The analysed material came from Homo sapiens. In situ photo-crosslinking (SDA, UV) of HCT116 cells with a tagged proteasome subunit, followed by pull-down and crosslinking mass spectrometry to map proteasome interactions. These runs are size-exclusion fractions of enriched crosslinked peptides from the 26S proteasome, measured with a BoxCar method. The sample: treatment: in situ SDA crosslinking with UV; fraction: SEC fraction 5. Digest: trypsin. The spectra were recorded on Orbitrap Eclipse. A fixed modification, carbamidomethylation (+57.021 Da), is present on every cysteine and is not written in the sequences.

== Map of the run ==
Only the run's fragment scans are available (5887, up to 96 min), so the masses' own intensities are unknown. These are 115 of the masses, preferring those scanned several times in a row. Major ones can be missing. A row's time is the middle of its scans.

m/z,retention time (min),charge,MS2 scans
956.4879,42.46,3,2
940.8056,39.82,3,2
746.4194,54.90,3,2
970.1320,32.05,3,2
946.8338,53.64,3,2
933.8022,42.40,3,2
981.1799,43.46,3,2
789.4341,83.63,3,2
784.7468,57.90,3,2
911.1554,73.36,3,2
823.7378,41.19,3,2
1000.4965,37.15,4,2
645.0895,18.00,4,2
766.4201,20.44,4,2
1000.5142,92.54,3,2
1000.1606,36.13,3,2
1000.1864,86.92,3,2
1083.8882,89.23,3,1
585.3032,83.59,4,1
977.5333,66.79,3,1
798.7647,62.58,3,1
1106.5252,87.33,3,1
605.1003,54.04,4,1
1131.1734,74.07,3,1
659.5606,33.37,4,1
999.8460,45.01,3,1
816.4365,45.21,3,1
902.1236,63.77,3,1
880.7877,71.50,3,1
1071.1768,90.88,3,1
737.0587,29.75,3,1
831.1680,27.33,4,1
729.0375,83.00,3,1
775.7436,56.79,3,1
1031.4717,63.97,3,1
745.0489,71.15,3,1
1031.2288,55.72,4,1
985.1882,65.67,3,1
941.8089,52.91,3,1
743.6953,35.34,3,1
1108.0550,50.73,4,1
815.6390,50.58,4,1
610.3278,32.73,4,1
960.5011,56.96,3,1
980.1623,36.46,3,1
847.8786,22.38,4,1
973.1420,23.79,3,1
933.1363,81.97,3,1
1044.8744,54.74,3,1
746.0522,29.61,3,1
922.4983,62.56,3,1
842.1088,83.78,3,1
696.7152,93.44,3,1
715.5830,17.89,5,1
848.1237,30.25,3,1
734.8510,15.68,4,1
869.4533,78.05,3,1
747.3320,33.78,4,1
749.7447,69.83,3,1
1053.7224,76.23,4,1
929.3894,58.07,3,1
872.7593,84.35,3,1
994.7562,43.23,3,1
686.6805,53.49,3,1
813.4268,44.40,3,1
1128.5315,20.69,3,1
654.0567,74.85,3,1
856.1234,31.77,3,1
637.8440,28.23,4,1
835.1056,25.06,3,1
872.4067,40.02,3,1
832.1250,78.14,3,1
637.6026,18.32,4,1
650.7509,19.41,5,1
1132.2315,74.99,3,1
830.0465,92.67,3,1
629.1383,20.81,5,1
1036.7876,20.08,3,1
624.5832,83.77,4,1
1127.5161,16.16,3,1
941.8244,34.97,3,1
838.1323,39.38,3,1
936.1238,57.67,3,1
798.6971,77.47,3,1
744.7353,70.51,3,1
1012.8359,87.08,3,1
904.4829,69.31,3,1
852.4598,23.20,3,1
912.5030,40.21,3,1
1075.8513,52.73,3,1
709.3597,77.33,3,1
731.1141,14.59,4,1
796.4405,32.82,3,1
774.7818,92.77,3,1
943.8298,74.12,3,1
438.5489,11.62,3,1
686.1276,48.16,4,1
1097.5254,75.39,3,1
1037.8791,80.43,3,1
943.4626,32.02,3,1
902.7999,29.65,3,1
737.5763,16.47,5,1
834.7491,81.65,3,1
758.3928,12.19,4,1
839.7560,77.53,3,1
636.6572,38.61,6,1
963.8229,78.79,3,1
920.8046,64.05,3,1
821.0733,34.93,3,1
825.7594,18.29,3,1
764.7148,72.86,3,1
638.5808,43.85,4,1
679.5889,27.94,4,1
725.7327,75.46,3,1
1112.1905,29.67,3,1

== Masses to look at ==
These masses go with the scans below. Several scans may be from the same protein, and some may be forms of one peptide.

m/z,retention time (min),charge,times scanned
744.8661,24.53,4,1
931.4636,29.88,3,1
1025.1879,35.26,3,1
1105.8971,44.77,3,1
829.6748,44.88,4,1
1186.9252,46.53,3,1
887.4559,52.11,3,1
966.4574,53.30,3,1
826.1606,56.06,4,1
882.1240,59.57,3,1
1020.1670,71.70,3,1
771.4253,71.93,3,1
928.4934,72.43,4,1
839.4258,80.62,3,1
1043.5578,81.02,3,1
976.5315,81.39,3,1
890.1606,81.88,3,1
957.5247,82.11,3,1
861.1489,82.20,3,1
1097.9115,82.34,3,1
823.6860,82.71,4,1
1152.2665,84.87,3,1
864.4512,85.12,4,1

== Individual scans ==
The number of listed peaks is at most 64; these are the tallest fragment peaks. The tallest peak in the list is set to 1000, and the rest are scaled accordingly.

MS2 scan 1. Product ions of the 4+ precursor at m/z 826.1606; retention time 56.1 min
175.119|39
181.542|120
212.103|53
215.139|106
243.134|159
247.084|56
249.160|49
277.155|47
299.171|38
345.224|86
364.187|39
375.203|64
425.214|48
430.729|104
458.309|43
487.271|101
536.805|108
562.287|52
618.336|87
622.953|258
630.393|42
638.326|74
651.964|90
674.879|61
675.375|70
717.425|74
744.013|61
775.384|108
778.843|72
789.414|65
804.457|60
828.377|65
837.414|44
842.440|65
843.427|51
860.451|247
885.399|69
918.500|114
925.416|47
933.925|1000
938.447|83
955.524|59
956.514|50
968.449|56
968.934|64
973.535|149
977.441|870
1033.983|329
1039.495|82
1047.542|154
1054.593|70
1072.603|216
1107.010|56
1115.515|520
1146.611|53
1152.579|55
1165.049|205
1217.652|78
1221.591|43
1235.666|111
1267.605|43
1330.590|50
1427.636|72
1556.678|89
Peak assignments: 175.119 y1, 425.214 y3, 638.326 y5, 775.384 y6, 938.447 y7, 1039.495 y8, 1152.579 y9, 1267.605 y10, 1427.636 y11, 1556.678 y12, 778.843 y12++, 828.377 y13++, 885.399 y14++, 933.925 y15++, 622.953 y15+++, 977.441 y16++, 651.964 y16+++, 1033.983 y17++, 1115.515 y18++, 744.013 y18+++, 1165.049 y19++, 1221.591 y20++, 243.134 b2, 562.287 b5, 675.375 b6, 789.414 b7, 860.451 b8, 973.535 b9, 1072.603 b10, 1235.666 b11, 925.416 y15-NH3++, 968.934 y16-NH3++, 1107.010 y18-NH3++, 842.440 b8-H2O, 843.427 b8-NH3, 955.524 b9-H2O, 956.514 b9-NH3, 1054.593 b10-H2O, 1217.652 b11-H2O, 215.139 a2, 212.103 PN internal, 249.160 YL-CO internal, 277.155 YL internal, 299.171 LNA internal, 364.187 YLS internal, 375.203 FLN internal
Call: IETAFLNALVYLSPNVECDLTYHNVYSR
Confidence in the match: 99%
Source protein: Ubiquitin-protein ligase E3A (UBE3A, Q05086)

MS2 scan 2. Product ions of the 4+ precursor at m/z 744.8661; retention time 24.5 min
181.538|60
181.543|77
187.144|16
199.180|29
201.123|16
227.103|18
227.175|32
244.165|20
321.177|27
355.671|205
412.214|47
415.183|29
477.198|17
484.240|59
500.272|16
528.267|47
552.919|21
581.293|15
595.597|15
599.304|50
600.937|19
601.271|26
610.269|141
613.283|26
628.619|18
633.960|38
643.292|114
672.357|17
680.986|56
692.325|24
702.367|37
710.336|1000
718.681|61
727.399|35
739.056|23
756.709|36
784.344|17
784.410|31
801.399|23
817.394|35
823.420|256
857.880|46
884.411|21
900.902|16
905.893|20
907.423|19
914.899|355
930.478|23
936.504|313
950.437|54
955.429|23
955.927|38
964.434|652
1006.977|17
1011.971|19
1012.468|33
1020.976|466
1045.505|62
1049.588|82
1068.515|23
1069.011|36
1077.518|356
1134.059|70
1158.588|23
Peak assignments: 321.177 y3, 484.240 y4, 613.283 y5, 710.336 y6, 355.671 y6++, 823.420 y7, 412.214 y7++, 936.504 y8, 1049.588 y9, 884.411 b8, 784.344 b14++, 857.880 b15++, 914.899 b16++, 610.269 b16+++, 964.434 b17++, 643.292 b17+++, 1020.976 b18++, 680.986 b18+++, 1077.518 b19++, 718.681 b19+++, 1134.059 b20++, 692.325 y6-H2O, 905.893 b16-H2O++, 955.429 b17-H2O++, 955.927 b17-NH3++, 1011.971 b18-H2O++, 1012.468 b18-NH3++, 1068.515 b19-H2O++, 1069.011 b19-NH3++, 199.180 LL-CO internal, 227.103 PE internal, 227.175 LL internal, 477.198 PEYS internal
Call: N(+0.98)GPDTERLPTSHTCFNVLLLPEYSSK
Confidence in the match: 75%
Also possible: another sequence or form (confidence 25%)
Source protein: Ubiquitin-protein ligase E3A (UBE3A, Q05086), if the peptide is right

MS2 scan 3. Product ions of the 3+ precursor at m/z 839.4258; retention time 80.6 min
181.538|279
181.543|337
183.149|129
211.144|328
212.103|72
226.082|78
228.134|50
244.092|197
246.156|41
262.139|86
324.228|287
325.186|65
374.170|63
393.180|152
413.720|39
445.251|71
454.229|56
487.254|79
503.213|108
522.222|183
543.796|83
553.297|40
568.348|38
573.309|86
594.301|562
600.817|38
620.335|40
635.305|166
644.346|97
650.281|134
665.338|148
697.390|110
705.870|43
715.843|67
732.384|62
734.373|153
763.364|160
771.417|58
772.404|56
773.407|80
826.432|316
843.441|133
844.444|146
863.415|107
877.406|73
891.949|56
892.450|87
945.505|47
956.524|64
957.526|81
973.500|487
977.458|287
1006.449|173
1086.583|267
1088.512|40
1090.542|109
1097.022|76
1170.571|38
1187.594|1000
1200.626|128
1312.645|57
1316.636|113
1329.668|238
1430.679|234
Peak assignments: 262.139 y2, 393.180 y3, 522.222 y4, 635.305 y5, 734.373 y6, 863.415 y7, 977.458 y8, 1090.542 y9, 1187.594 y10, 594.301 y10++, 1316.636 y11, 1430.679 y12, 715.843 y12++, 1097.022 y18++, 211.144 b2, 324.228 b3, 568.348 b5, 697.390 b6, 826.432 b7, 973.500 b8, 1086.583 b9, 1200.626 b10, 1329.668 b11, 1170.571 y10-NH3, 1088.512 y18-NH3++, 1312.645 b11-NH3, 183.149 a2, 945.505 a8, 226.082 NE-H2O internal, 228.134 IN internal, 244.092 NE internal, 325.186 PLN internal, 374.170 PFE internal, 454.229 INEP internal, 487.254 IPFE internal, 503.213 PFEE internal, 553.297 PLNEV internal, 650.281 PFEEF internal, 763.364 PFEEFI internal
Call: PLIPFEEFINEPLNEVLEMDK
Confidence in the match: 99%
Source protein: Ubiquitin-protein ligase E3A (UBE3A, Q05086)

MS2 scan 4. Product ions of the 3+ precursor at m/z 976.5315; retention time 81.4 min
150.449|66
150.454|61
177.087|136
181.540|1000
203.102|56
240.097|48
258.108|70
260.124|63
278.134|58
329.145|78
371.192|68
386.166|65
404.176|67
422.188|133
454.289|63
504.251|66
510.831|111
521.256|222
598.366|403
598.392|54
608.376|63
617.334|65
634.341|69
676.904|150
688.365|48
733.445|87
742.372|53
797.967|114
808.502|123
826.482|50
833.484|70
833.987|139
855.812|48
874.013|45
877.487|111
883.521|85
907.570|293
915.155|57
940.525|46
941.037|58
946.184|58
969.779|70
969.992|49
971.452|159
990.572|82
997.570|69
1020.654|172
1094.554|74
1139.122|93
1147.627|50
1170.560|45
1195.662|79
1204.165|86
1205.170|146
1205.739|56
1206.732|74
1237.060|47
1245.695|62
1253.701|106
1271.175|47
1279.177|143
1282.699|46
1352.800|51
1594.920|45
Peak assignments: 177.087 y2, 278.134 y3, 422.188 y5, 521.256 y6, 634.341 y7, 598.366 b5, 808.502 b7, 907.570 b8, 454.289 b8++, 1020.654 b9, 510.831 b9++, 1205.739 b11, 1352.800 b12, 676.904 b12++, 733.445 b13++, 1594.920 b14, 797.967 b14++, 833.484 b15++, 940.525 b17++, 1147.627 b21++, 1204.165 b22++, 1253.701 b23++, 260.124 y3-H2O, 404.176 y5-H2O, 874.013 b16-H2O++, 1139.122 b21-NH3++, 1195.662 b22-NH3++, 203.102 TT internal, 608.376 PLVIGQ internal, 833.987 b15++ M+1, 1206.732 b11 M+1
Call: RIQSIPLVIGQFLEAVDQNTAIVGSTTG
Confidence in the match: 99%
Source protein: 26S proteasome regulatory subunit 6B (PSMC4, P43686)

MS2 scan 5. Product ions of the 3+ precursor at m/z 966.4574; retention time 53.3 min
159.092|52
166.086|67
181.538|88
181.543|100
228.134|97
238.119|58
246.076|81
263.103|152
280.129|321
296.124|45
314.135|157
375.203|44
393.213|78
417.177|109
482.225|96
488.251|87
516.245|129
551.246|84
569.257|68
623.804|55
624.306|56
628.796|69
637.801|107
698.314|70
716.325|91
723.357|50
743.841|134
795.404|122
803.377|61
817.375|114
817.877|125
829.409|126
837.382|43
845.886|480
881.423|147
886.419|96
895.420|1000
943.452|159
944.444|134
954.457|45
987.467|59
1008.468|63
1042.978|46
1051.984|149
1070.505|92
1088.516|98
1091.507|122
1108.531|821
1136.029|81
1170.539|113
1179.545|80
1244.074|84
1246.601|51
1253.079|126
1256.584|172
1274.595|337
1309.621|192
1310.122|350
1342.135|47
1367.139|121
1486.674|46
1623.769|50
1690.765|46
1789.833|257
Peak assignments: 166.086 y1, 280.129 y2, 393.213 y3, 795.404 y7, 1108.531 y10, 1623.769 y15, 723.357 b6, 886.419 b7, 987.467 b8, 1088.516 b9, 1274.595 b10, 637.801 b10++, 1486.674 b12, 743.841 b12++, 817.375 b13++, 1690.765 b14, 845.886 b14++, 1789.833 b15, 895.420 b15++, 1008.468 b17++, 1051.984 b18++, 1136.029 b20++, 1179.545 b21++, 1253.079 b22++, 1309.621 b23++, 263.103 y2-NH3, 375.203 y3-H2O, 1091.507 y10-NH3, 1246.601 y12-H2O, 1070.505 b9-H2O, 1256.584 b10-H2O, 628.796 b10-H2O++, 1042.978 b18-H2O++, 1170.539 b21-H2O++, 1244.074 b22-H2O++, 228.134 LN internal, 296.124 PES-H2O internal, 314.135 PES internal, 417.177 PDFG internal, 482.225 PESPA internal, 516.245 PDFGV internal, 569.257 PESPAS internal, 159.092 immonium W, 817.877 b13++ M+1, 1310.122 b23++ M+1
Call: TISHFHYTTWPDFGVPESPASFLNF
Confidence in the match: 99%
Source protein: Tyrosine-protein phosphatase non-receptor type 2 (PTPN2, P17706)

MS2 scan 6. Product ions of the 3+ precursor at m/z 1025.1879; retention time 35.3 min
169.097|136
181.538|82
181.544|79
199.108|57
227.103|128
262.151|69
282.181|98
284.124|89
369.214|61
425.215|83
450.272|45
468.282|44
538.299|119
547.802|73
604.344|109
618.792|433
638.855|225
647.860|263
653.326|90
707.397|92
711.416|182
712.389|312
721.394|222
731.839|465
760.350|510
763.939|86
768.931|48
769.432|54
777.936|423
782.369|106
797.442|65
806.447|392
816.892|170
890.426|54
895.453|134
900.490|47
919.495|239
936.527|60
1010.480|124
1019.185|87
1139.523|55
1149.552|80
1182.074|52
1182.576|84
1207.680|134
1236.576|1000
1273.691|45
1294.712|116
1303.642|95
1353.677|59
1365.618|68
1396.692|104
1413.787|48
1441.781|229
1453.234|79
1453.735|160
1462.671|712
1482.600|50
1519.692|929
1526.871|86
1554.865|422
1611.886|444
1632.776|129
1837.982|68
Peak assignments: 262.151 y2, 425.215 y3, 538.299 y4, 653.326 y5, 782.369 y6, 895.453 y7, 1010.480 y8, 1139.523 y9, 1236.576 y10, 618.792 y10++, 1365.618 y11, 1462.671 y12, 731.839 y12++, 1519.692 y13, 760.350 y13++, 1632.776 y14, 816.892 y14++, 890.426 y15++, 1182.074 y21++, 1303.642 y23++, 1396.692 y25++, 1453.234 y26++, 169.097 b2, 282.181 b3, 369.214 b4, 468.282 b5, 711.416 b7, 936.527 b9, 547.802 b11++, 1207.680 b12, 604.344 b12++, 1294.712 b13, 647.860 b13++, 1441.781 b14, 721.394 b14++, 1554.865 b15, 777.936 b15++, 1611.886 b16, 806.447 b16++, 1837.982 b18, 919.495 b18++, 450.272 b5-H2O, 638.855 b13-H2O++, 712.389 b14-H2O++, 768.931 b15-H2O++, 797.442 b16-H2O++, 1413.787 a14, 1526.871 a15, 1019.185 prec-H2O+++, 199.108 PE-CO internal, 227.103 PE internal, 284.124 GPE internal, 769.432 b15-H2O++ M+1, 1182.576 y21++ M+1, 1453.735 y26++ M+1
Call: PALSVSRPQTGLSFLGPEPEDLEDLYSR
Confidence in the match: 99%
Source protein: 26S proteasome regulatory subunit 6B (PSMC4, P43686)

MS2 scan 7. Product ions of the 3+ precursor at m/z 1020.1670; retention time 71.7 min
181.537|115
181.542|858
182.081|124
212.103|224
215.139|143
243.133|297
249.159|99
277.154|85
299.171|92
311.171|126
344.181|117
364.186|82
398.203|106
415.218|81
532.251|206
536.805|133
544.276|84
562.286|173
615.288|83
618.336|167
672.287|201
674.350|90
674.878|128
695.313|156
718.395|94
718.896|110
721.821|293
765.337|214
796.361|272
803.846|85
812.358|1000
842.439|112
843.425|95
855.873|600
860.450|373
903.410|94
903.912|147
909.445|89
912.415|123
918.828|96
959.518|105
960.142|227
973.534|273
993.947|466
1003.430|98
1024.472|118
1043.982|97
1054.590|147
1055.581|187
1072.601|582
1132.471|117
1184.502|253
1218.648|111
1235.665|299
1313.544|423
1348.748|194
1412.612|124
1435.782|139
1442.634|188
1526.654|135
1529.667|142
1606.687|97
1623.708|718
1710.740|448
Compared with scan 1, this peptide measures about 243.13 Da lighter. Shared peaks include that scan's b2, b5, b8, b9, b10 and b11. Shifted by that mass: scan 1's y3 to 182.081 (y1 here), y6 to 532.251 (y4 here), y7 to 695.313 (y5 here), y8 to 796.361 (y6 here), y9 to 909.445 (y7 here).
Peak assignments: 182.081 y1, 532.251 y4, 695.313 y5, 796.361 y6, 909.445 y7, 1024.472 y8, 1184.502 y9, 1313.544 y10, 1412.612 y11, 1526.654 y12, 1623.708 y13, 812.358 y13++, 1710.740 y14, 855.873 y14++, 912.415 y15++, 993.947 y16++, 243.133 b2, 344.181 b3, 415.218 b4, 562.286 b5, 860.450 b8, 973.534 b9, 1072.601 b10, 1235.665 b11, 1348.748 b12, 1435.782 b13, 1606.687 y13-NH3, 803.846 y13-NH3++, 903.410 y15-H2O++, 544.276 b5-H2O, 842.439 b8-H2O, 843.425 b8-NH3, 1054.590 b10-H2O, 1055.581 b10-NH3, 1218.648 b11-NH3, 215.139 a2, 212.103 PN internal, 249.159 YL-CO internal, 277.154 YL internal, 299.171 LNA internal, 311.171 PNV internal, 364.186 YLS internal, 398.203 SPNV internal, 903.912 y15-H2O++ M+1
Call: IETAFLNALVYLSPNVECDLTYHNVY
Confidence in the match: 99%
Source protein: Ubiquitin-protein ligase E3A (UBE3A, Q05086)

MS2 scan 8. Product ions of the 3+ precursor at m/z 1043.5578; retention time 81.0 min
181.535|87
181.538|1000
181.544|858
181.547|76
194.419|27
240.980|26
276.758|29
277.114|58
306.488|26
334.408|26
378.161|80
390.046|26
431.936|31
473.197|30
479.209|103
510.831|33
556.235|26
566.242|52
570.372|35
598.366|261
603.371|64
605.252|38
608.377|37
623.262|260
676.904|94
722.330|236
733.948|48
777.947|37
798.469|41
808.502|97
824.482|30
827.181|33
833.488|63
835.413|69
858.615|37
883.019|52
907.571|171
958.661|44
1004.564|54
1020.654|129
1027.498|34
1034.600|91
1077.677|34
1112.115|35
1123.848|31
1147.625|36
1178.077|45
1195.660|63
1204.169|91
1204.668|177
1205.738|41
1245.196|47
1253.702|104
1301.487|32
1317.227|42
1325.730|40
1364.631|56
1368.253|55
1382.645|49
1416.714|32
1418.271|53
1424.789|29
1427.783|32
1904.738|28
Relative to scan 4, the neutral mass is about 201.08 Da heavier. Shared peaks include scan 4's b9, b9++, b11, b12++, b15++, b21++, b22++ and b23++. Moved by the same mass: that scan's y2 to 378.161 (y4 here), y3 to 479.209 (y5 here), y5 to 623.262 (y7 here), y6 to 722.330 (y8 here), y7 to 835.413 (y9 here).
Peak assignments: 277.114 y3, 378.161 y4, 479.209 y5, 566.242 y6, 623.262 y7, 722.330 y8, 835.413 y9, 1364.631 y14, 598.366 b5, 808.502 b7, 907.571 b8, 1020.654 b9, 510.831 b9++, 1077.677 b10, 1205.738 b11, 603.371 b11++, 676.904 b12++, 833.488 b15++, 883.019 b16++, 1004.564 b18++, 1112.115 b20++, 1147.625 b21++, 1204.169 b22++, 1253.702 b23++, 1325.730 b25++, 605.252 y7-H2O, 824.482 b15-H2O++, 1195.660 b22-NH3++, 1245.196 b23-NH3++, 1317.227 b25-NH3++, 1418.271 b27-NH3++, 570.372 a5, 608.377 PLVIGQ internal, 1204.668 b22++ M+1
Call: RIQSIPLVIGQFLEAVDQNTAIVGSTTGSN
Confidence in the match: 99%
Source protein: 26S proteasome regulatory subunit 6B (PSMC4, P43686)

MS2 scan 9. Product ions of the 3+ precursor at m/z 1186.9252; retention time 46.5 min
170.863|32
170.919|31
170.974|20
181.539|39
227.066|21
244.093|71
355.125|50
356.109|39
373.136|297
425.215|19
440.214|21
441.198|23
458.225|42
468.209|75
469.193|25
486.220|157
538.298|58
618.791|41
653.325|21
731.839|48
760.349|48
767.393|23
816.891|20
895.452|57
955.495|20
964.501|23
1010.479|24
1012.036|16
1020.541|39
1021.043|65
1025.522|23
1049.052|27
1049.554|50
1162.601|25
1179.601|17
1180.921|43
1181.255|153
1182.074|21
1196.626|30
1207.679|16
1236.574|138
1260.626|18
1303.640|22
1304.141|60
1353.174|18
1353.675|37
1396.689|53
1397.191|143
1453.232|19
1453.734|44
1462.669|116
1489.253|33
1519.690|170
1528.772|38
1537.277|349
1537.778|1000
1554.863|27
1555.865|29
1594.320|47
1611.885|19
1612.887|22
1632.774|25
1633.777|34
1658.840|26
Against scan 6, the neutral mass is about 485.21 Da heavier. The peaks in common include scan 6's y13, y13++, y14, y14++, y21++, y23++, y25++ and y26++. Moved by the same mass, divided by the ion's charge: that scan's b3 to 767.393 (b7 here), b7 to 1196.626 (b11 here), b15++ to 1020.541 (b19++ here), b16++ to 1049.052 (b20++ here).
Peak assignments: 425.215 y3, 538.298 y4, 653.325 y5, 895.452 y7, 1010.479 y8, 1236.574 y10, 618.791 y10++, 1462.669 y12, 731.839 y12++, 1519.690 y13, 760.349 y13++, 1632.774 y14, 816.891 y14++, 1182.074 y21++, 1303.640 y23++, 1353.174 y24++, 1396.689 y25++, 1453.232 y26++, 1537.277 y28++, 244.093 b2, 373.136 b3, 486.220 b4, 767.393 b7, 1196.626 b11, 1020.541 b19++, 1049.052 b20++, 1453.734 b27++, 1528.772 y28-NH3++, 227.066 b2-NH3, 355.125 b3-H2O, 356.109 b3-NH3, 468.209 b4-H2O, 469.193 b4-NH3, 1179.601 b11-NH3, 955.495 b18-NH3++, 1012.036 b19-NH3++, 458.225 a4, 1180.921 prec-H2O+++, 1181.255 prec-NH3+++, 1021.043 b19++ M+1, 1049.554 b20++ M+1, 1304.141 y23++ M+1, 1353.675 y24++ M+1, 1397.191 y25++ M+1, 1537.778 y28++ M+1, 1633.777 y14 M+1
Call: QDEIPALSVSRPQTGLSFLGPEPEDLEDLYSR
Confidence in the match: 99%
Source protein: 26S proteasome regulatory subunit 6B (PSMC4, P43686)

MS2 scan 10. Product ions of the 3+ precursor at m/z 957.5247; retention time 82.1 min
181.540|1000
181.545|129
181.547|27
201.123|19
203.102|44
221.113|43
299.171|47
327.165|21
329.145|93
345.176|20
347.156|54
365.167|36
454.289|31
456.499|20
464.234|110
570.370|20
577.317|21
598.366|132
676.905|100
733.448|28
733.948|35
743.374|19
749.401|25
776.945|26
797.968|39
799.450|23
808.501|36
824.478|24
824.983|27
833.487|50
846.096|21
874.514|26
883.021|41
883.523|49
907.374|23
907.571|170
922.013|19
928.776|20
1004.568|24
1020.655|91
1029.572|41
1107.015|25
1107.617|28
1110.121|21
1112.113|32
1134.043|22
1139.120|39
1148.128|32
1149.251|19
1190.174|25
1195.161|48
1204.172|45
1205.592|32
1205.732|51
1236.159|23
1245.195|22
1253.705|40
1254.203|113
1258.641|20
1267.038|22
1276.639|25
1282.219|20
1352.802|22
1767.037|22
Against scan 4, this peptide measures about 57.02 Da lighter. Shared peaks include scan 4's b11, b12, b12++, b13++, b14++, b15++, b22++ and b23++. Moved by the same mass: scan 4's y3 to 221.113 (y2 here), y5 to 365.167 (y4 here), y6 to 464.234 (y5 here), y7 to 577.317 (y6 here).
Peak assignments: 221.113 y2, 365.167 y4, 464.234 y5, 577.317 y6, 749.401 y8, 1205.592 y12, 1276.639 y13, 598.366 b5, 808.501 b7, 907.571 b8, 454.289 b8++, 1020.655 b9, 1205.732 b11, 1352.802 b12, 676.905 b12++, 733.448 b13++, 797.968 b14++, 833.487 b15++, 883.021 b16++, 1004.568 b18++, 1112.113 b20++, 1204.172 b22++, 1253.705 b23++, 1282.219 b24++, 203.102 y2-H2O, 347.156 y4-H2O, 824.478 b15-H2O++, 874.514 b16-NH3++, 1139.120 b21-NH3++, 1195.161 b22-H2O++, 1245.195 b23-NH3++, 570.370 a5, 201.123 SI internal, 299.171 IGQ internal, 345.176 VGST internal, 733.948 b13++ M+1, 824.983 b15-H2O++ M+1, 883.523 b16++ M+1, 1254.203 b23++ M+1
Call: RIQSIPLVIGQFLEAVDQNTAIVGSTT
Confidence in the match: 99%
Source protein: 26S proteasome regulatory subunit 6B (PSMC4, P43686)

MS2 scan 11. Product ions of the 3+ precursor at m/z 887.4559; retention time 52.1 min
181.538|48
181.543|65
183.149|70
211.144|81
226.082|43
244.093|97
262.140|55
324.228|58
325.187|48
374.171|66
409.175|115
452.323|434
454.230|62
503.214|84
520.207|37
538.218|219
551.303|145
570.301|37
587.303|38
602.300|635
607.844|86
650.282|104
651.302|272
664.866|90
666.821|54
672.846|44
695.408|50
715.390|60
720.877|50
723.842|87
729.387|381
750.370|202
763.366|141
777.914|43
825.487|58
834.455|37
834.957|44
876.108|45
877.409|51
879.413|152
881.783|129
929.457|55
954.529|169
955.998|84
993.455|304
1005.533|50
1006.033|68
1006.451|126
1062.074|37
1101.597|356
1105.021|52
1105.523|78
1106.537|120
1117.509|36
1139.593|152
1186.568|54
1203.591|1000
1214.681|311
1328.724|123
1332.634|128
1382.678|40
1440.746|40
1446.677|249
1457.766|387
Peak assignments: 262.140 y2, 409.175 y3, 538.218 y4, 651.302 y5, 750.370 y6, 879.413 y7, 993.455 y8, 1106.537 y9, 1203.591 y10, 602.300 y10++, 1332.634 y11, 666.821 y11++, 1446.677 y12, 723.842 y12++, 1105.021 y18++, 452.323 b4, 825.487 b7, 954.529 b8, 1101.597 b9, 551.303 b9++, 1214.681 b10, 607.844 b10++, 1328.724 b11, 664.866 b11++, 1457.766 b12, 729.387 b12++, 777.914 b13++, 834.455 b14++, 955.998 b16++, 1005.533 b17++, 1062.074 b18++, 520.207 y4-H2O, 587.303 y5-CH4SO, 929.457 y8-CH4SO, 1139.593 y10-CH4SO, 1186.568 y10-NH3, 570.301 y10-CH4SO++, 1382.678 y12-CH4SO, 1440.746 b12-NH3, 720.877 b12-NH3++, 881.783 prec-NH3+++, 183.149 PL-CO internal, 211.144 PL internal, 226.082 NE-H2O internal, 244.093 NE internal, 324.228 PLI internal, 325.187 PLN internal, 374.171 PFE internal, 454.230 INEP internal, 503.214 PFEE internal, 650.282 PFEEF internal, 763.366 PFEEFI internal, 834.957 b14++ M+1, 1006.033 b17++ M+1, 1105.523 y18++ M+1
Call: KPLIPFEEFINEPLNEVLEM(+15.99)DK
Confidence in the match: 99%
Source protein: Ubiquitin-protein ligase E3A (UBE3A, Q05086)

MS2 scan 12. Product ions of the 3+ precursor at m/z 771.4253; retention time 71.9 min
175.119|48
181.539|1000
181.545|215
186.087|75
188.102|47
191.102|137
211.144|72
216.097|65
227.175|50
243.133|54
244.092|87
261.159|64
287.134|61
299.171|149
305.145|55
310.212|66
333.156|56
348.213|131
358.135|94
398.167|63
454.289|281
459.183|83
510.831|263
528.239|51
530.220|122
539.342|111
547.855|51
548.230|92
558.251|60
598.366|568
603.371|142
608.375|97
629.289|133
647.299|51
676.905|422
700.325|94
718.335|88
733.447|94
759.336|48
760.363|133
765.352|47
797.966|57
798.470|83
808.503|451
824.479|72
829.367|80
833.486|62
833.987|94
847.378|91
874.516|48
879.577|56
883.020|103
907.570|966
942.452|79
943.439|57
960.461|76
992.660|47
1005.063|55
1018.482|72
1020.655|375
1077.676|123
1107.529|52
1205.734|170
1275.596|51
Against scan 10, this peptide measures about 558.30 Da lighter. Shared peaks include scan 10's b8++, b9, b11, b12++, b13++, b14++, b15++ and b16++. Shifted by that mass: that scan's y8 to 191.102 (y2 here), y12 to 647.299 (y6 here), y13 to 718.335 (y7 here).
Peak assignments: 191.102 y2, 305.145 y3, 548.230 y5, 647.299 y6, 718.335 y7, 847.378 y8, 960.461 y9, 1107.529 y10, 598.366 b5, 348.213 b6++, 808.503 b7, 907.570 b8, 454.289 b8++, 1020.655 b9, 510.831 b9++, 1077.676 b10, 539.342 b10++, 1205.734 b11, 603.371 b11++, 676.905 b12++, 733.447 b13++, 797.966 b14++, 833.486 b15++, 883.020 b16++, 287.134 y3-H2O, 530.220 y5-H2O, 629.289 y6-H2O, 700.325 y7-H2O, 829.367 y8-H2O, 942.452 y9-H2O, 943.439 y9-NH3, 824.479 b15-H2O++, 874.516 b16-NH3++, 879.577 a8, 992.660 a9, 186.087 GQ internal, 188.102 QS-CO internal, 211.144 IP internal, 216.097 QS internal, 243.133 LE internal, 244.092 DQ internal, 261.159 FL internal, 299.171 IGQ internal, 310.212 PLV internal, 333.156 GQF internal, 358.135 DQN internal, 459.183 DQNT internal, 608.375 PLVIGQ internal, 798.470 b14++ M+1, 833.987 b15++ M+1
Call: RIQSIPLVIGQFLEAVDQNTA
Confidence in the match: 99%
Source protein: 26S proteasome regulatory subunit 6B (PSMC4, P43686)

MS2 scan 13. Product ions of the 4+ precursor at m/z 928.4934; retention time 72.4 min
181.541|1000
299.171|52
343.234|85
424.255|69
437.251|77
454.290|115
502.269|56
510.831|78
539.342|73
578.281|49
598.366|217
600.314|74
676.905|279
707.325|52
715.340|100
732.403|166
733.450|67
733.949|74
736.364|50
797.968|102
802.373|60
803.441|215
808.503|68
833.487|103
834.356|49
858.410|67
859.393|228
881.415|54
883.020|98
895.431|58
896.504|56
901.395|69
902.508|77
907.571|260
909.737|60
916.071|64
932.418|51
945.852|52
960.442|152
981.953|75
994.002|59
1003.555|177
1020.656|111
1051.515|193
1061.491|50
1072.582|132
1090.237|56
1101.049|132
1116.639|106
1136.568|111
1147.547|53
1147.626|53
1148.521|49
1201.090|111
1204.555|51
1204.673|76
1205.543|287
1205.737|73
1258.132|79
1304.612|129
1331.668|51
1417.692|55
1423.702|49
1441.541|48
Relative to scan 8, this peptide measures about 582.29 Da heavier. Recurring here: that scan's b8, b9, b9++, b11, b12++, b15++, b16++ and b21++. Moved by the same mass: that scan's y3 to 859.393 (y7 here), y4 to 960.442 (y8 here), y5 to 1061.491 (y9 here), y6 to 1148.521 (y10 here), y7 to 1205.543 (y11 here).
Peak assignments: 437.251 y3, 600.314 y4, 715.340 y5, 802.373 y6, 859.393 y7, 960.442 y8, 1061.491 y9, 1148.521 y10, 1205.543 y11, 1304.612 y12, 1417.692 y13, 598.366 b5, 808.503 b7, 907.571 b8, 454.290 b8++, 1020.656 b9, 510.831 b9++, 539.342 b10++, 1205.737 b11, 676.905 b12++, 733.450 b13++, 797.968 b14++, 833.487 b15++, 883.020 b16++, 1147.626 b21++, 299.171 IGQ internal, 733.949 b13++ M+1
Call: RIQSIPLVIGQFLEAVDQNTAIVGSTTGSN(+0.98)YYVR
Confidence in the match: 98%
Source protein: 26S proteasome regulatory subunit 6B (PSMC4, P43686)

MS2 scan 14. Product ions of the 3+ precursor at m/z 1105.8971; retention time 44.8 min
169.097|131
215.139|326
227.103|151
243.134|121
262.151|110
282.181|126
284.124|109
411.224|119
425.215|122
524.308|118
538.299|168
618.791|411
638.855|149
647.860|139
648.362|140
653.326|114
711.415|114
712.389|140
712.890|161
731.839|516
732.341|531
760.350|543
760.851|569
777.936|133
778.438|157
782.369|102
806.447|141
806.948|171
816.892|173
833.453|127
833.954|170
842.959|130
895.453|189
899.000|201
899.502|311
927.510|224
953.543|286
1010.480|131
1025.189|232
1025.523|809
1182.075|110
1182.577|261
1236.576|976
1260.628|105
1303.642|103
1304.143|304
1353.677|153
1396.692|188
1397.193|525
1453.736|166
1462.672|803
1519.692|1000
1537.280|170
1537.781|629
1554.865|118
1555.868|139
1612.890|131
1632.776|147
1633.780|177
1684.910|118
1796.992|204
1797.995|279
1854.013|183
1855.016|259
Against scan 6, this peptide measures about 242.13 Da heavier. Shared peaks include that scan's y12++, y13, y13++, y14, y14++, y21++, y23++ and y25++. Shifted by that mass, divided by the ion's charge: scan 6's b2 to 411.224 (b4 here), b3 to 524.308 (b5 here), b7 to 953.543 (b9 here), b15 to 1796.992 (b17 here), b15++ to 899.000 (b17++ here).
Peak assignments: 262.151 y2, 425.215 y3, 538.299 y4, 653.326 y5, 782.369 y6, 895.453 y7, 1010.480 y8, 1236.576 y10, 618.791 y10++, 1462.672 y12, 731.839 y12++, 1519.692 y13, 760.350 y13++, 1632.776 y14, 816.892 y14++, 1182.075 y21++, 1303.642 y23++, 1396.692 y25++, 1537.280 y28++, 1025.189 y28+++, 243.134 b2, 411.224 b4, 524.308 b5, 953.543 b9, 1796.992 b17, 899.000 b17++, 1854.013 b18, 927.510 b18++, 833.453 b16-H2O++, 215.139 a2, 169.097 PA internal, 227.103 PE internal, 282.181 IPA internal, 284.124 GPE internal, 732.341 y12++ M+1, 760.851 y13++ M+1, 833.954 b16-H2O++ M+1, 899.502 b17++ M+1, 1025.523 y28+++ M+1, 1182.577 y21++ M+1, 1304.143 y23++ M+1, 1397.193 y25++ M+1, 1633.780 y14 M+1, 1797.995 b17 M+1, 1855.016 b18 M+1
Call: EIPALSVSRPQTGLSFLGPEPEDLEDLYSR
Confidence in the match: 98%
Source protein: 26S proteasome regulatory subunit 6B (PSMC4, P43686)

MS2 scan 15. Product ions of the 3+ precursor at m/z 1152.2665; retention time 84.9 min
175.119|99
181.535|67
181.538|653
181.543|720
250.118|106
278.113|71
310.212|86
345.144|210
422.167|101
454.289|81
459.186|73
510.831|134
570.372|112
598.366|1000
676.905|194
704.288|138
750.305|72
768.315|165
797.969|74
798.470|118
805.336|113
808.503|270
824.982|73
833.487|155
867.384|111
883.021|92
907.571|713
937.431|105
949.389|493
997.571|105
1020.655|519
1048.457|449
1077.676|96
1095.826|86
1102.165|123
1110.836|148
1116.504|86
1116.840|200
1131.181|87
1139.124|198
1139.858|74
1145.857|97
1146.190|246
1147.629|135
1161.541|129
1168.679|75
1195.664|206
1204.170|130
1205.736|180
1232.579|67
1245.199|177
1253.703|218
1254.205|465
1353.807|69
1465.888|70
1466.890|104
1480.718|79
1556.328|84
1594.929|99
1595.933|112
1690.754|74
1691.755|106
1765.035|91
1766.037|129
Against scan 8, this peptide measures about 326.13 Da heavier. Recurring here: that scan's b10, b11, b12++, b15++, b16++, b21++, b22++ and b23++. Shifted by that mass: scan 8's y4 to 704.288 (y6 here), y5 to 805.336 (y7 here), y7 to 949.389 (y9 here), y8 to 1048.457 (y10 here), y9 to 1161.541 (y11 here).
Peak assignments: 345.144 y2, 459.186 y3, 704.288 y6, 805.336 y7, 949.389 y9, 1048.457 y10, 1161.541 y11, 1232.579 y12, 1690.754 y16, 598.366 b5, 808.503 b7, 907.571 b8, 454.289 b8++, 1020.655 b9, 510.831 b9++, 1077.676 b10, 1205.736 b11, 676.905 b12++, 1465.888 b13, 1594.929 b14, 797.969 b14++, 833.487 b15++, 1765.035 b16, 883.021 b16++, 1147.629 b21++, 1204.170 b22++, 1253.703 b23++, 824.982 b15-NH3++, 1139.124 b21-NH3++, 1195.664 b22-NH3++, 1245.199 b23-NH3++, 570.372 a5, 250.118 NY-CO internal, 278.113 NY internal, 310.212 PLV internal, 422.167 GSNY internal, 798.470 b14++ M+1, 1254.205 b23++ M+1, 1466.890 b13 M+1, 1595.933 b14 M+1, 1691.755 y16 M+1, 1766.037 b16 M+1
Call: RIQSIPLVIGQFLEAVDQNTAIVGSTTGSNYY
Confidence in the match: 99%
Source protein: 26S proteasome regulatory subunit 6B (PSMC4, P43686)

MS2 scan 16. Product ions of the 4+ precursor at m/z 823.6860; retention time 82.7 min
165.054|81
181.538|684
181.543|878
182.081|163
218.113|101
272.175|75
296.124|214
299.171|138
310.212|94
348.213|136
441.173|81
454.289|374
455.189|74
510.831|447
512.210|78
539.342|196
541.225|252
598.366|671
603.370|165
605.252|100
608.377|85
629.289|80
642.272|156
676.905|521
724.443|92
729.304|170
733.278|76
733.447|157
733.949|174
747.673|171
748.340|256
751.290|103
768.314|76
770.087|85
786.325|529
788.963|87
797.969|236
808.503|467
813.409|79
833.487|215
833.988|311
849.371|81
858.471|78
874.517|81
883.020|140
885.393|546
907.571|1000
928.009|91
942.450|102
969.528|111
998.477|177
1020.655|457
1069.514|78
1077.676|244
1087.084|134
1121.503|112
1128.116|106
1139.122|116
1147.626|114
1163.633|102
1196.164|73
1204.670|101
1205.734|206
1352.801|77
Against scan 15, this peptide measures about 163.06 Da lighter. Shared peaks include that scan's b9++, b10, b11, b12++, b14++, b15++, b16++ and b21++. Moved by the same mass: scan 15's y2 to 182.081 (y1 here), y3 to 296.124 (y2 here), y6 to 541.225 (y5 here), y7 to 642.272 (y6 here), y9 to 786.325 (y8 here).
Peak assignments: 182.081 y1, 296.124 y2, 541.225 y5, 642.272 y6, 729.304 y7, 786.325 y8, 885.393 y9, 998.477 y10, 1069.514 y11, 598.366 b5, 348.213 b6++, 808.503 b7, 907.571 b8, 454.289 b8++, 1020.655 b9, 510.831 b9++, 1077.676 b10, 539.342 b10++, 1205.734 b11, 603.370 b11++, 1352.801 b12, 676.905 b12++, 733.447 b13++, 797.969 b14++, 833.487 b15++, 883.020 b16++, 1147.626 b21++, 768.314 y8-H2O, 724.443 b13-H2O++, 788.963 b14-H2O++, 1139.122 b21-NH3++, 299.171 IGQ internal, 310.212 PLV internal, 608.377 PLVIGQ internal, 733.949 b13++ M+1, 833.988 b15++ M+1
Call: RIQSIPLVIGQFLEAVDQNTAIVGSTTGSNY
Confidence in the match: 99%
Source protein: 26S proteasome regulatory subunit 6B (PSMC4, P43686)

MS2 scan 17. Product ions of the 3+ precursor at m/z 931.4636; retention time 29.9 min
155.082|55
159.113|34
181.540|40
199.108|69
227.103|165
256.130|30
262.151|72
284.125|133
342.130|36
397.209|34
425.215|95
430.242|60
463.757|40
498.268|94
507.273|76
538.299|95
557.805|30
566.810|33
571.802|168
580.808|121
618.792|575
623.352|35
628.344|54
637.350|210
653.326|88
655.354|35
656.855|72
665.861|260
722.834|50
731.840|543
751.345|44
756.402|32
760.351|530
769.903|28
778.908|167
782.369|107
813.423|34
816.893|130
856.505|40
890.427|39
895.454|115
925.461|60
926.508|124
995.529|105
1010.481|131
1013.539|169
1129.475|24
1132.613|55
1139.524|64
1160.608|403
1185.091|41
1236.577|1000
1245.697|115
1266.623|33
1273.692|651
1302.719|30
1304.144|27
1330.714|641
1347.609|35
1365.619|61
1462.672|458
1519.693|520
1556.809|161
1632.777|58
Relative to scan 6, the neutral mass is about 281.17 Da lighter. The peaks in common include that scan's y11, y12, y12++, y13, y13++, y14, y14++ and y15++. Shifted by that mass, divided by the ion's charge: that scan's b7 to 430.242 (b4 here), b9 to 655.354 (b6 here), b12 to 926.508 (b9 here), b12++ to 463.757 (b9++ here), b13 to 1013.539 (b10 here).
Peak assignments: 262.151 y2, 425.215 y3, 538.299 y4, 653.326 y5, 782.369 y6, 895.454 y7, 1010.481 y8, 1139.524 y9, 1236.577 y10, 618.792 y10++, 1365.619 y11, 1462.672 y12, 731.840 y12++, 1519.693 y13, 760.351 y13++, 1632.777 y14, 816.893 y14++, 890.427 y15++, 430.242 b4, 655.354 b6, 756.402 b7, 813.423 b8, 926.508 b9, 463.757 b9++, 1013.539 b10, 507.273 b10++, 1160.608 b11, 580.808 b11++, 1273.692 b12, 637.350 b12++, 1330.714 b13, 665.861 b13++, 1556.809 b15, 778.908 b15++, 1347.609 y11-H2O, 722.834 y12-H2O++, 751.345 y13-H2O++, 256.130 b3-H2O, 995.529 b10-H2O, 498.268 b10-H2O++, 571.802 b11-H2O++, 628.344 b12-H2O++, 656.855 b13-H2O++, 769.903 b15-H2O++, 159.113 a2, 1132.613 a11, 1245.697 a12, 1302.719 a13, 925.461 prec-H2O+++, 155.082 GP internal, 199.108 PE-CO internal, 227.103 PE internal, 284.125 GPE internal, 342.130 PED internal, 397.209 LGPE internal
Call: SVSRPQTGLSFLGPEPEDLEDLYSR
Confidence in the match: 99%
Source protein: 26S proteasome regulatory subunit 6B (PSMC4, P43686)

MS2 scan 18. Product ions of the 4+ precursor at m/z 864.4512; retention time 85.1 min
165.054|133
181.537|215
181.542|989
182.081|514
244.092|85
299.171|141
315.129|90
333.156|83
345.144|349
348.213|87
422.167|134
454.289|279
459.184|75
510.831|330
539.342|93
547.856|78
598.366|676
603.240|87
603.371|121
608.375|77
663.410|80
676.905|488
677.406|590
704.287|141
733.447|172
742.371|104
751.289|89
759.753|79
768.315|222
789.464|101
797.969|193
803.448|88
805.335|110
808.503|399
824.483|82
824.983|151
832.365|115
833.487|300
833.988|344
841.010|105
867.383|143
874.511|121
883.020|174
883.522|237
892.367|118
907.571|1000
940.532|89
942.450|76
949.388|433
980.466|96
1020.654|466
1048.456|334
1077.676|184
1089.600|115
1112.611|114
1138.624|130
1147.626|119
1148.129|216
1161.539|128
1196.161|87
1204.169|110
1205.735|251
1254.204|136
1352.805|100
Same neutral mass as scan 15, at another charge and at about the same time. Shared peaks include scan 15's b22++, y2, y3, y6, y7, y9, y10 and y11.
Peak assignments: 182.081 y1, 345.144 y2, 459.184 y3, 603.240 y5, 704.287 y6, 805.335 y7, 892.367 y8, 949.388 y9, 1048.456 y10, 1161.539 y11, 598.366 b5, 348.213 b6++, 808.503 b7, 907.571 b8, 454.289 b8++, 1020.654 b9, 510.831 b9++, 1077.676 b10, 539.342 b10++, 1205.735 b11, 603.371 b11++, 1352.805 b12, 676.905 b12++, 733.447 b13++, 797.969 b14++, 833.487 b15++, 883.020 b16++, 940.532 b17++, 1147.626 b21++, 1204.169 b22++, 677.406 b6-H2O, 824.483 b15-H2O++, 874.511 b16-NH3++, 1138.624 b21-H2O++, 244.092 DQ internal, 299.171 IGQ internal, 333.156 GQF internal, 422.167 GSNY internal, 608.375 PLVIGQ internal, 824.983 b15-H2O++ M+1, 833.988 b15++ M+1, 883.522 b16++ M+1, 1148.129 b21++ M+1
Call: RIQSIPLVIGQFLEAVDQNTAIVGSTTGSNYY
Confidence in the match: 99%
Source protein: 26S proteasome regulatory subunit 6B (PSMC4, P43686)

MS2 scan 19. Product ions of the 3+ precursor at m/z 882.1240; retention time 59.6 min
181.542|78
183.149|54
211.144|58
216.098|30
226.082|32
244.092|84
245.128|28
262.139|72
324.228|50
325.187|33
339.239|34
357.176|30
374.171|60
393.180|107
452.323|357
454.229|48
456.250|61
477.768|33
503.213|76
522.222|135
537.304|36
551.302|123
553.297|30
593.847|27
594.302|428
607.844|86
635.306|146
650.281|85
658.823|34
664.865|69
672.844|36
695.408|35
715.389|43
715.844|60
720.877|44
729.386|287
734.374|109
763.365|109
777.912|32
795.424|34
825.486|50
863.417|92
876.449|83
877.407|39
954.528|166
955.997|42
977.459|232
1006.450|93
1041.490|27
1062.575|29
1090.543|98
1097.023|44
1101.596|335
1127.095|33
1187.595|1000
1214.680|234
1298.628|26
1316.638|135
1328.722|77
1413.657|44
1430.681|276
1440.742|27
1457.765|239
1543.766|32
Compared with scan 11, the neutral mass is about 16.00 Da lighter. Recurring here: scan 11's b10++, b11, b11++, b12, b12++, b13++, b16++ and y2. Shifted by that mass: that scan's y3 to 393.180, y4 to 522.222, y5 to 635.306, y6 to 734.374, y7 to 863.417.
Peak assignments: 262.139 y2, 393.180 y3, 522.222 y4, 635.306 y5, 734.374 y6, 863.417 y7, 977.459 y8, 1090.543 y9, 1187.595 y10, 594.302 y10++, 1316.638 y11, 658.823 y11++, 1430.681 y12, 715.844 y12++, 1543.766 y13, 1097.023 y18++, 339.239 b3, 452.323 b4, 825.486 b7, 954.528 b8, 477.768 b8++, 1101.596 b9, 551.302 b9++, 1214.680 b10, 607.844 b10++, 1328.722 b11, 664.865 b11++, 1457.765 b12, 729.386 b12++, 777.912 b13++, 955.997 b16++, 1298.628 y11-H2O, 1413.657 y12-NH3, 1440.742 b12-NH3, 720.877 b12-NH3++, 876.449 prec-NH3+++, 183.149 PL-CO internal, 211.144 PL internal, 216.098 NE-CO internal, 226.082 NE-H2O internal, 244.092 NE internal, 245.128 PF internal, 324.228 PLI internal, 325.187 PLN internal, 357.176 INE internal, 374.171 PFE internal, 454.229 INEP internal, 503.213 PFEE internal, 553.297 PLNEV internal, 650.281 PFEEF internal, 763.365 PFEEFI internal
Call: KPLIPFEEFINEPLNEVLEMDK
Confidence in the match: 99%
Source protein: Ubiquitin-protein ligase E3A (UBE3A, Q05086)

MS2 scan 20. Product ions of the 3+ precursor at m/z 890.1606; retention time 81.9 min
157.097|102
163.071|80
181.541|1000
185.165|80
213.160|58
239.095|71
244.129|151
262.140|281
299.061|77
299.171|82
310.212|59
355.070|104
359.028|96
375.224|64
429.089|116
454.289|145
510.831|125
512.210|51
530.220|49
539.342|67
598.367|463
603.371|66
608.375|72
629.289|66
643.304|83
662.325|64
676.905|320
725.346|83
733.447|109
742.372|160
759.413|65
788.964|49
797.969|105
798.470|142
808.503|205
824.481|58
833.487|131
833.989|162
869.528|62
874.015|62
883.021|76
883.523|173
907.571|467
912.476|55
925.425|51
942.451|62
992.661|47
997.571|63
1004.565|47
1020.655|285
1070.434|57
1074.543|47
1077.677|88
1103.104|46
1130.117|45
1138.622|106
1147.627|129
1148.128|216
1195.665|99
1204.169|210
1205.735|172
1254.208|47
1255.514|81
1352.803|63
Against scan 10, this peptide measures about 202.09 Da lighter. The peaks in common include that scan's b12, b12++, b13++, b14++, b15++, b16++, b18++ and b22++. Shifted by that mass: that scan's y4 to 163.071 (y2 here), y5 to 262.140 (y3 here), y6 to 375.224 (y4 here), y13 to 1074.543 (y11 here).
Peak assignments: 163.071 y2, 262.140 y3, 375.224 y4, 1074.543 y11, 598.367 b5, 808.503 b7, 907.571 b8, 454.289 b8++, 1020.655 b9, 510.831 b9++, 1077.677 b10, 539.342 b10++, 1205.735 b11, 603.371 b11++, 1352.803 b12, 676.905 b12++, 733.447 b13++, 797.969 b14++, 833.487 b15++, 883.021 b16++, 1004.565 b18++, 1147.627 b21++, 1204.169 b22++, 244.129 y3-H2O, 788.964 b14-H2O++, 824.481 b15-H2O++, 874.015 b16-H2O++, 1103.104 b20-H2O++, 1138.622 b21-H2O++, 1195.665 b22-NH3++, 992.661 a9, 157.097 VG internal, 185.165 LV-CO internal, 213.160 LV internal, 299.171 IGQ internal, 310.212 PLV internal, 608.375 PLVIGQ internal, 798.470 b14++ M+1, 833.989 b15++ M+1, 1148.128 b21++ M+1
Call: RIQSIPLVIGQFLEAVDQNTAIVGS
Confidence in the match: 99%
Source protein: 26S proteasome regulatory subunit 6B (PSMC4, P43686)

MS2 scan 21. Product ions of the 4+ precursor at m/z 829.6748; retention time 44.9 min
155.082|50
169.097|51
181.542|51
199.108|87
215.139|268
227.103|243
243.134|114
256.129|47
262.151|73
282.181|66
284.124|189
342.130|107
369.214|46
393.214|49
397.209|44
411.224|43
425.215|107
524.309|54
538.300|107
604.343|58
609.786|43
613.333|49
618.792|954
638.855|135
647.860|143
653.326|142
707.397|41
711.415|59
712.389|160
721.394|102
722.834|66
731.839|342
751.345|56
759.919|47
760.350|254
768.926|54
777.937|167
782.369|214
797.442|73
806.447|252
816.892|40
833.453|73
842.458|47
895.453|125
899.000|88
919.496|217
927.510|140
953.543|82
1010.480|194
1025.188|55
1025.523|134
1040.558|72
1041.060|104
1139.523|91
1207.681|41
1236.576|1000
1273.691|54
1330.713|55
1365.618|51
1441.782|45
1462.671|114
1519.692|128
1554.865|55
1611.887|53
The same neutral mass as scan 14, at another charge and at about the same time. The peaks in common include that scan's y10, y10++, y12, y12++, y13, y13++, y14++ and y28+++.
Peak assignments: 262.151 y2, 425.215 y3, 538.300 y4, 653.326 y5, 782.369 y6, 895.453 y7, 1010.480 y8, 1139.523 y9, 1236.576 y10, 618.792 y10++, 1365.618 y11, 1462.671 y12, 731.839 y12++, 1519.692 y13, 760.350 y13++, 816.892 y14++, 1025.188 y28+++, 243.134 b2, 411.224 b4, 524.309 b5, 797.442 b8, 953.543 b9, 768.926 b15++, 842.458 b16++, 899.000 b17++, 927.510 b18++, 1040.558 b20++, 609.786 y10-H2O++, 722.834 y12-H2O++, 751.345 y13-H2O++, 393.214 b4-H2O, 759.919 b15-H2O++, 833.453 b16-H2O++, 215.139 a2, 155.082 GP internal, 169.097 PA internal, 199.108 PE-CO internal, 227.103 PE internal, 282.181 IPA internal, 284.124 GPE internal, 342.130 PED internal, 369.214 PALS internal, 397.209 LGPE internal, 1025.523 y28+++ M+1, 1041.060 b20++ M+1
Call: EIPALSVSRPQTGLSFLGPEPEDLEDLYSR
Confidence in the match: 99%
Source protein: 26S proteasome regulatory subunit 6B (PSMC4, P43686)

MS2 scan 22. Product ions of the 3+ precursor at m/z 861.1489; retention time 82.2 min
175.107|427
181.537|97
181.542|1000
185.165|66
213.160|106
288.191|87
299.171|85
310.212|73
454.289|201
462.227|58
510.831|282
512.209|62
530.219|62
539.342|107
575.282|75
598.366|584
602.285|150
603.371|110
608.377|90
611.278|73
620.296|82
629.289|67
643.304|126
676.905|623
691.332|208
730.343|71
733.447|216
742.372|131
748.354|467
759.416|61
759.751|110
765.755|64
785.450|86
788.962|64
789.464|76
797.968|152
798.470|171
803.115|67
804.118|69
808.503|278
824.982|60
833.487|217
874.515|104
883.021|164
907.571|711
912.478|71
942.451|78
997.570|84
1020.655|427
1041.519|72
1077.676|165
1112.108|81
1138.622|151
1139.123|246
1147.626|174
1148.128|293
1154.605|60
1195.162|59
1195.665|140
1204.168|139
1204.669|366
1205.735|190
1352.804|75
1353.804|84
Relative to scan 20, the neutral mass is about 87.04 Da lighter. The peaks in common include scan 20's b12, b12++, b13++, b14++, b15++, b16++, b21++ and b22++. Shifted by that mass: scan 20's y3 to 175.107 (y2 here), y4 to 288.191 (y3 here).
Peak assignments: 175.107 y2, 288.191 y3, 598.366 b5, 808.503 b7, 907.571 b8, 454.289 b8++, 1020.655 b9, 510.831 b9++, 1077.676 b10, 539.342 b10++, 1205.735 b11, 603.371 b11++, 1352.804 b12, 676.905 b12++, 733.447 b13++, 797.968 b14++, 833.487 b15++, 883.021 b16++, 1112.108 b20++, 1147.626 b21++, 1204.168 b22++, 788.962 b14-H2O++, 874.515 b16-NH3++, 1138.622 b21-H2O++, 1139.123 b21-NH3++, 1195.162 b22-H2O++, 1195.665 b22-NH3++, 185.165 LV-CO internal, 213.160 LV internal, 299.171 IGQ internal, 310.212 PLV internal, 608.377 PLVIGQ internal, 789.464 b14-H2O++ M+1, 798.470 b14++ M+1, 1148.128 b21++ M+1, 1204.669 b22++ M+1, 1353.804 b12 M+1
Call: RIQSIPLVIGQFLEAVDQNTAIVG
Confidence in the match: 99%
Source protein: 26S proteasome regulatory subunit 6B (PSMC4, P43686)

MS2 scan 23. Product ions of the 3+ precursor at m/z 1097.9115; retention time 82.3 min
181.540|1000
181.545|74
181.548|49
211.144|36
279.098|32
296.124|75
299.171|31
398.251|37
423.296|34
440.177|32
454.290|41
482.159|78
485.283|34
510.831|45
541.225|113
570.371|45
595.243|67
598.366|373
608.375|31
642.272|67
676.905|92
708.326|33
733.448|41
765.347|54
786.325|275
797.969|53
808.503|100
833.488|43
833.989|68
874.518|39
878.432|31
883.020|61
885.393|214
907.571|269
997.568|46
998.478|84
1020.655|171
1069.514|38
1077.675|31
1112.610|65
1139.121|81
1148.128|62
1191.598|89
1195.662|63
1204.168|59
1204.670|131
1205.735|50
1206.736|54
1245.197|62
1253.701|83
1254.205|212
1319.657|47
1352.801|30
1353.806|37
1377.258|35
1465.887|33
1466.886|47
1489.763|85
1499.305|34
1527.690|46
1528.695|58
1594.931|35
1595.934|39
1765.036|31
The same neutral mass as scan 16, at another charge and at about the same time. Recurring here: scan 16's b16++, y2, y5, y6, y8, y9, y10 and y11.
Peak assignments: 296.124 y2, 440.177 y4, 541.225 y5, 642.272 y6, 786.325 y8, 885.393 y9, 998.478 y10, 1069.514 y11, 1527.690 y15, 398.251 b3, 485.283 b4, 598.366 b5, 808.503 b7, 907.571 b8, 454.290 b8++, 1020.655 b9, 510.831 b9++, 1077.675 b10, 1205.735 b11, 1352.801 b12, 676.905 b12++, 1465.887 b13, 733.448 b13++, 1594.931 b14, 797.969 b14++, 833.488 b15++, 1765.036 b16, 883.020 b16++, 1204.168 b22++, 1253.701 b23++, 279.098 y2-NH3, 1139.121 b21-NH3++, 1195.662 b22-NH3++, 1245.197 b23-NH3++, 570.371 a5, 211.144 IP internal, 299.171 IGQ internal, 423.296 IPLV internal, 608.375 PLVIGQ internal, 833.989 b15++ M+1, 1204.670 b22++ M+1, 1206.736 b11 M+1, 1254.205 b23++ M+1, 1353.806 b12 M+1, 1466.886 b13 M+1, 1528.695 y15 M+1, 1595.934 b14 M+1
Call: RIQSIPLVIGQFLEAVDQNTAIVGSTTGSNY
Confidence in the match: 99%
Source protein: 26S proteasome regulatory subunit 6B (PSMC4, P43686)

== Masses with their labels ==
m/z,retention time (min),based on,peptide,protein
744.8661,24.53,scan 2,N(+0.98)GPDTERLPTSHTCFNVLLLPEYSSK (uncertain),"UBE3A, if the peptide is right"
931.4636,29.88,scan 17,SVSRPQTGLSFLGPEPEDLEDLYSR,PSMC4
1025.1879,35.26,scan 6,PALSVSRPQTGLSFLGPEPEDLEDLYSR,PSMC4
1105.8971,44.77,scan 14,EIPALSVSRPQTGLSFLGPEPEDLEDLYSR,PSMC4
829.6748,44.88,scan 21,EIPALSVSRPQTGLSFLGPEPEDLEDLYSR,PSMC4
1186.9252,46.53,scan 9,QDEIPALSVSRPQTGLSFLGPEPEDLEDLYSR,PSMC4
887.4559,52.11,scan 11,KPLIPFEEFINEPLNEVLEM(+15.99)DK,UBE3A
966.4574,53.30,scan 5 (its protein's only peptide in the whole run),TISHFHYTTWPDFGVPESPASFLNF,PTPN2 (rests on one peptide)
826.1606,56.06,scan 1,IETAFLNALVYLSPNVECDLTYHNVYSR,UBE3A
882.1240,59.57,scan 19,KPLIPFEEFINEPLNEVLEMDK,UBE3A
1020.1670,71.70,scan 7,IETAFLNALVYLSPNVECDLTYHNVY,UBE3A
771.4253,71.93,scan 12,RIQSIPLVIGQFLEAVDQNTA,PSMC4
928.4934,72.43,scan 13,RIQSIPLVIGQFLEAVDQNTAIVGSTTGSN(+0.98)YYVR,PSMC4
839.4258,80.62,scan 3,PLIPFEEFINEPLNEVLEMDK,UBE3A
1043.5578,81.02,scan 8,RIQSIPLVIGQFLEAVDQNTAIVGSTTGSN,PSMC4
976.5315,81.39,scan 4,RIQSIPLVIGQFLEAVDQNTAIVGSTTG,PSMC4
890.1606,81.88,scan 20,RIQSIPLVIGQFLEAVDQNTAIVGS,PSMC4
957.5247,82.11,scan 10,RIQSIPLVIGQFLEAVDQNTAIVGSTT,PSMC4
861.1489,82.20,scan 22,RIQSIPLVIGQFLEAVDQNTAIVG,PSMC4
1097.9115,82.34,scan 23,RIQSIPLVIGQFLEAVDQNTAIVGSTTGSNY,PSMC4
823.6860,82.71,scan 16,RIQSIPLVIGQFLEAVDQNTAIVGSTTGSNY,PSMC4
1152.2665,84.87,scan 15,RIQSIPLVIGQFLEAVDQNTAIVGSTTGSNYY,PSMC4
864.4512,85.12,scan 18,RIQSIPLVIGQFLEAVDQNTAIVGSTTGSNYY,PSMC4

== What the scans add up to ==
- Scans 1, 3, 7, 11 and 19: 4 peptides of Ubiquitin-protein ligase E3A (UBE3A, Q05086). These scans cover residues 252-279 and 441-462 of its 875 residues. Scan 2 may belong here too.
- Scans 4, 6, 8, 9, 10, 12, 13, 14, 15, 16, 17, 18, 20, 21, 22 and 23: 13 peptides of 26S proteasome regulatory subunit 6B (PSMC4, P43686). These scans cover residues 12-43 and 81-114 of its 418 residues.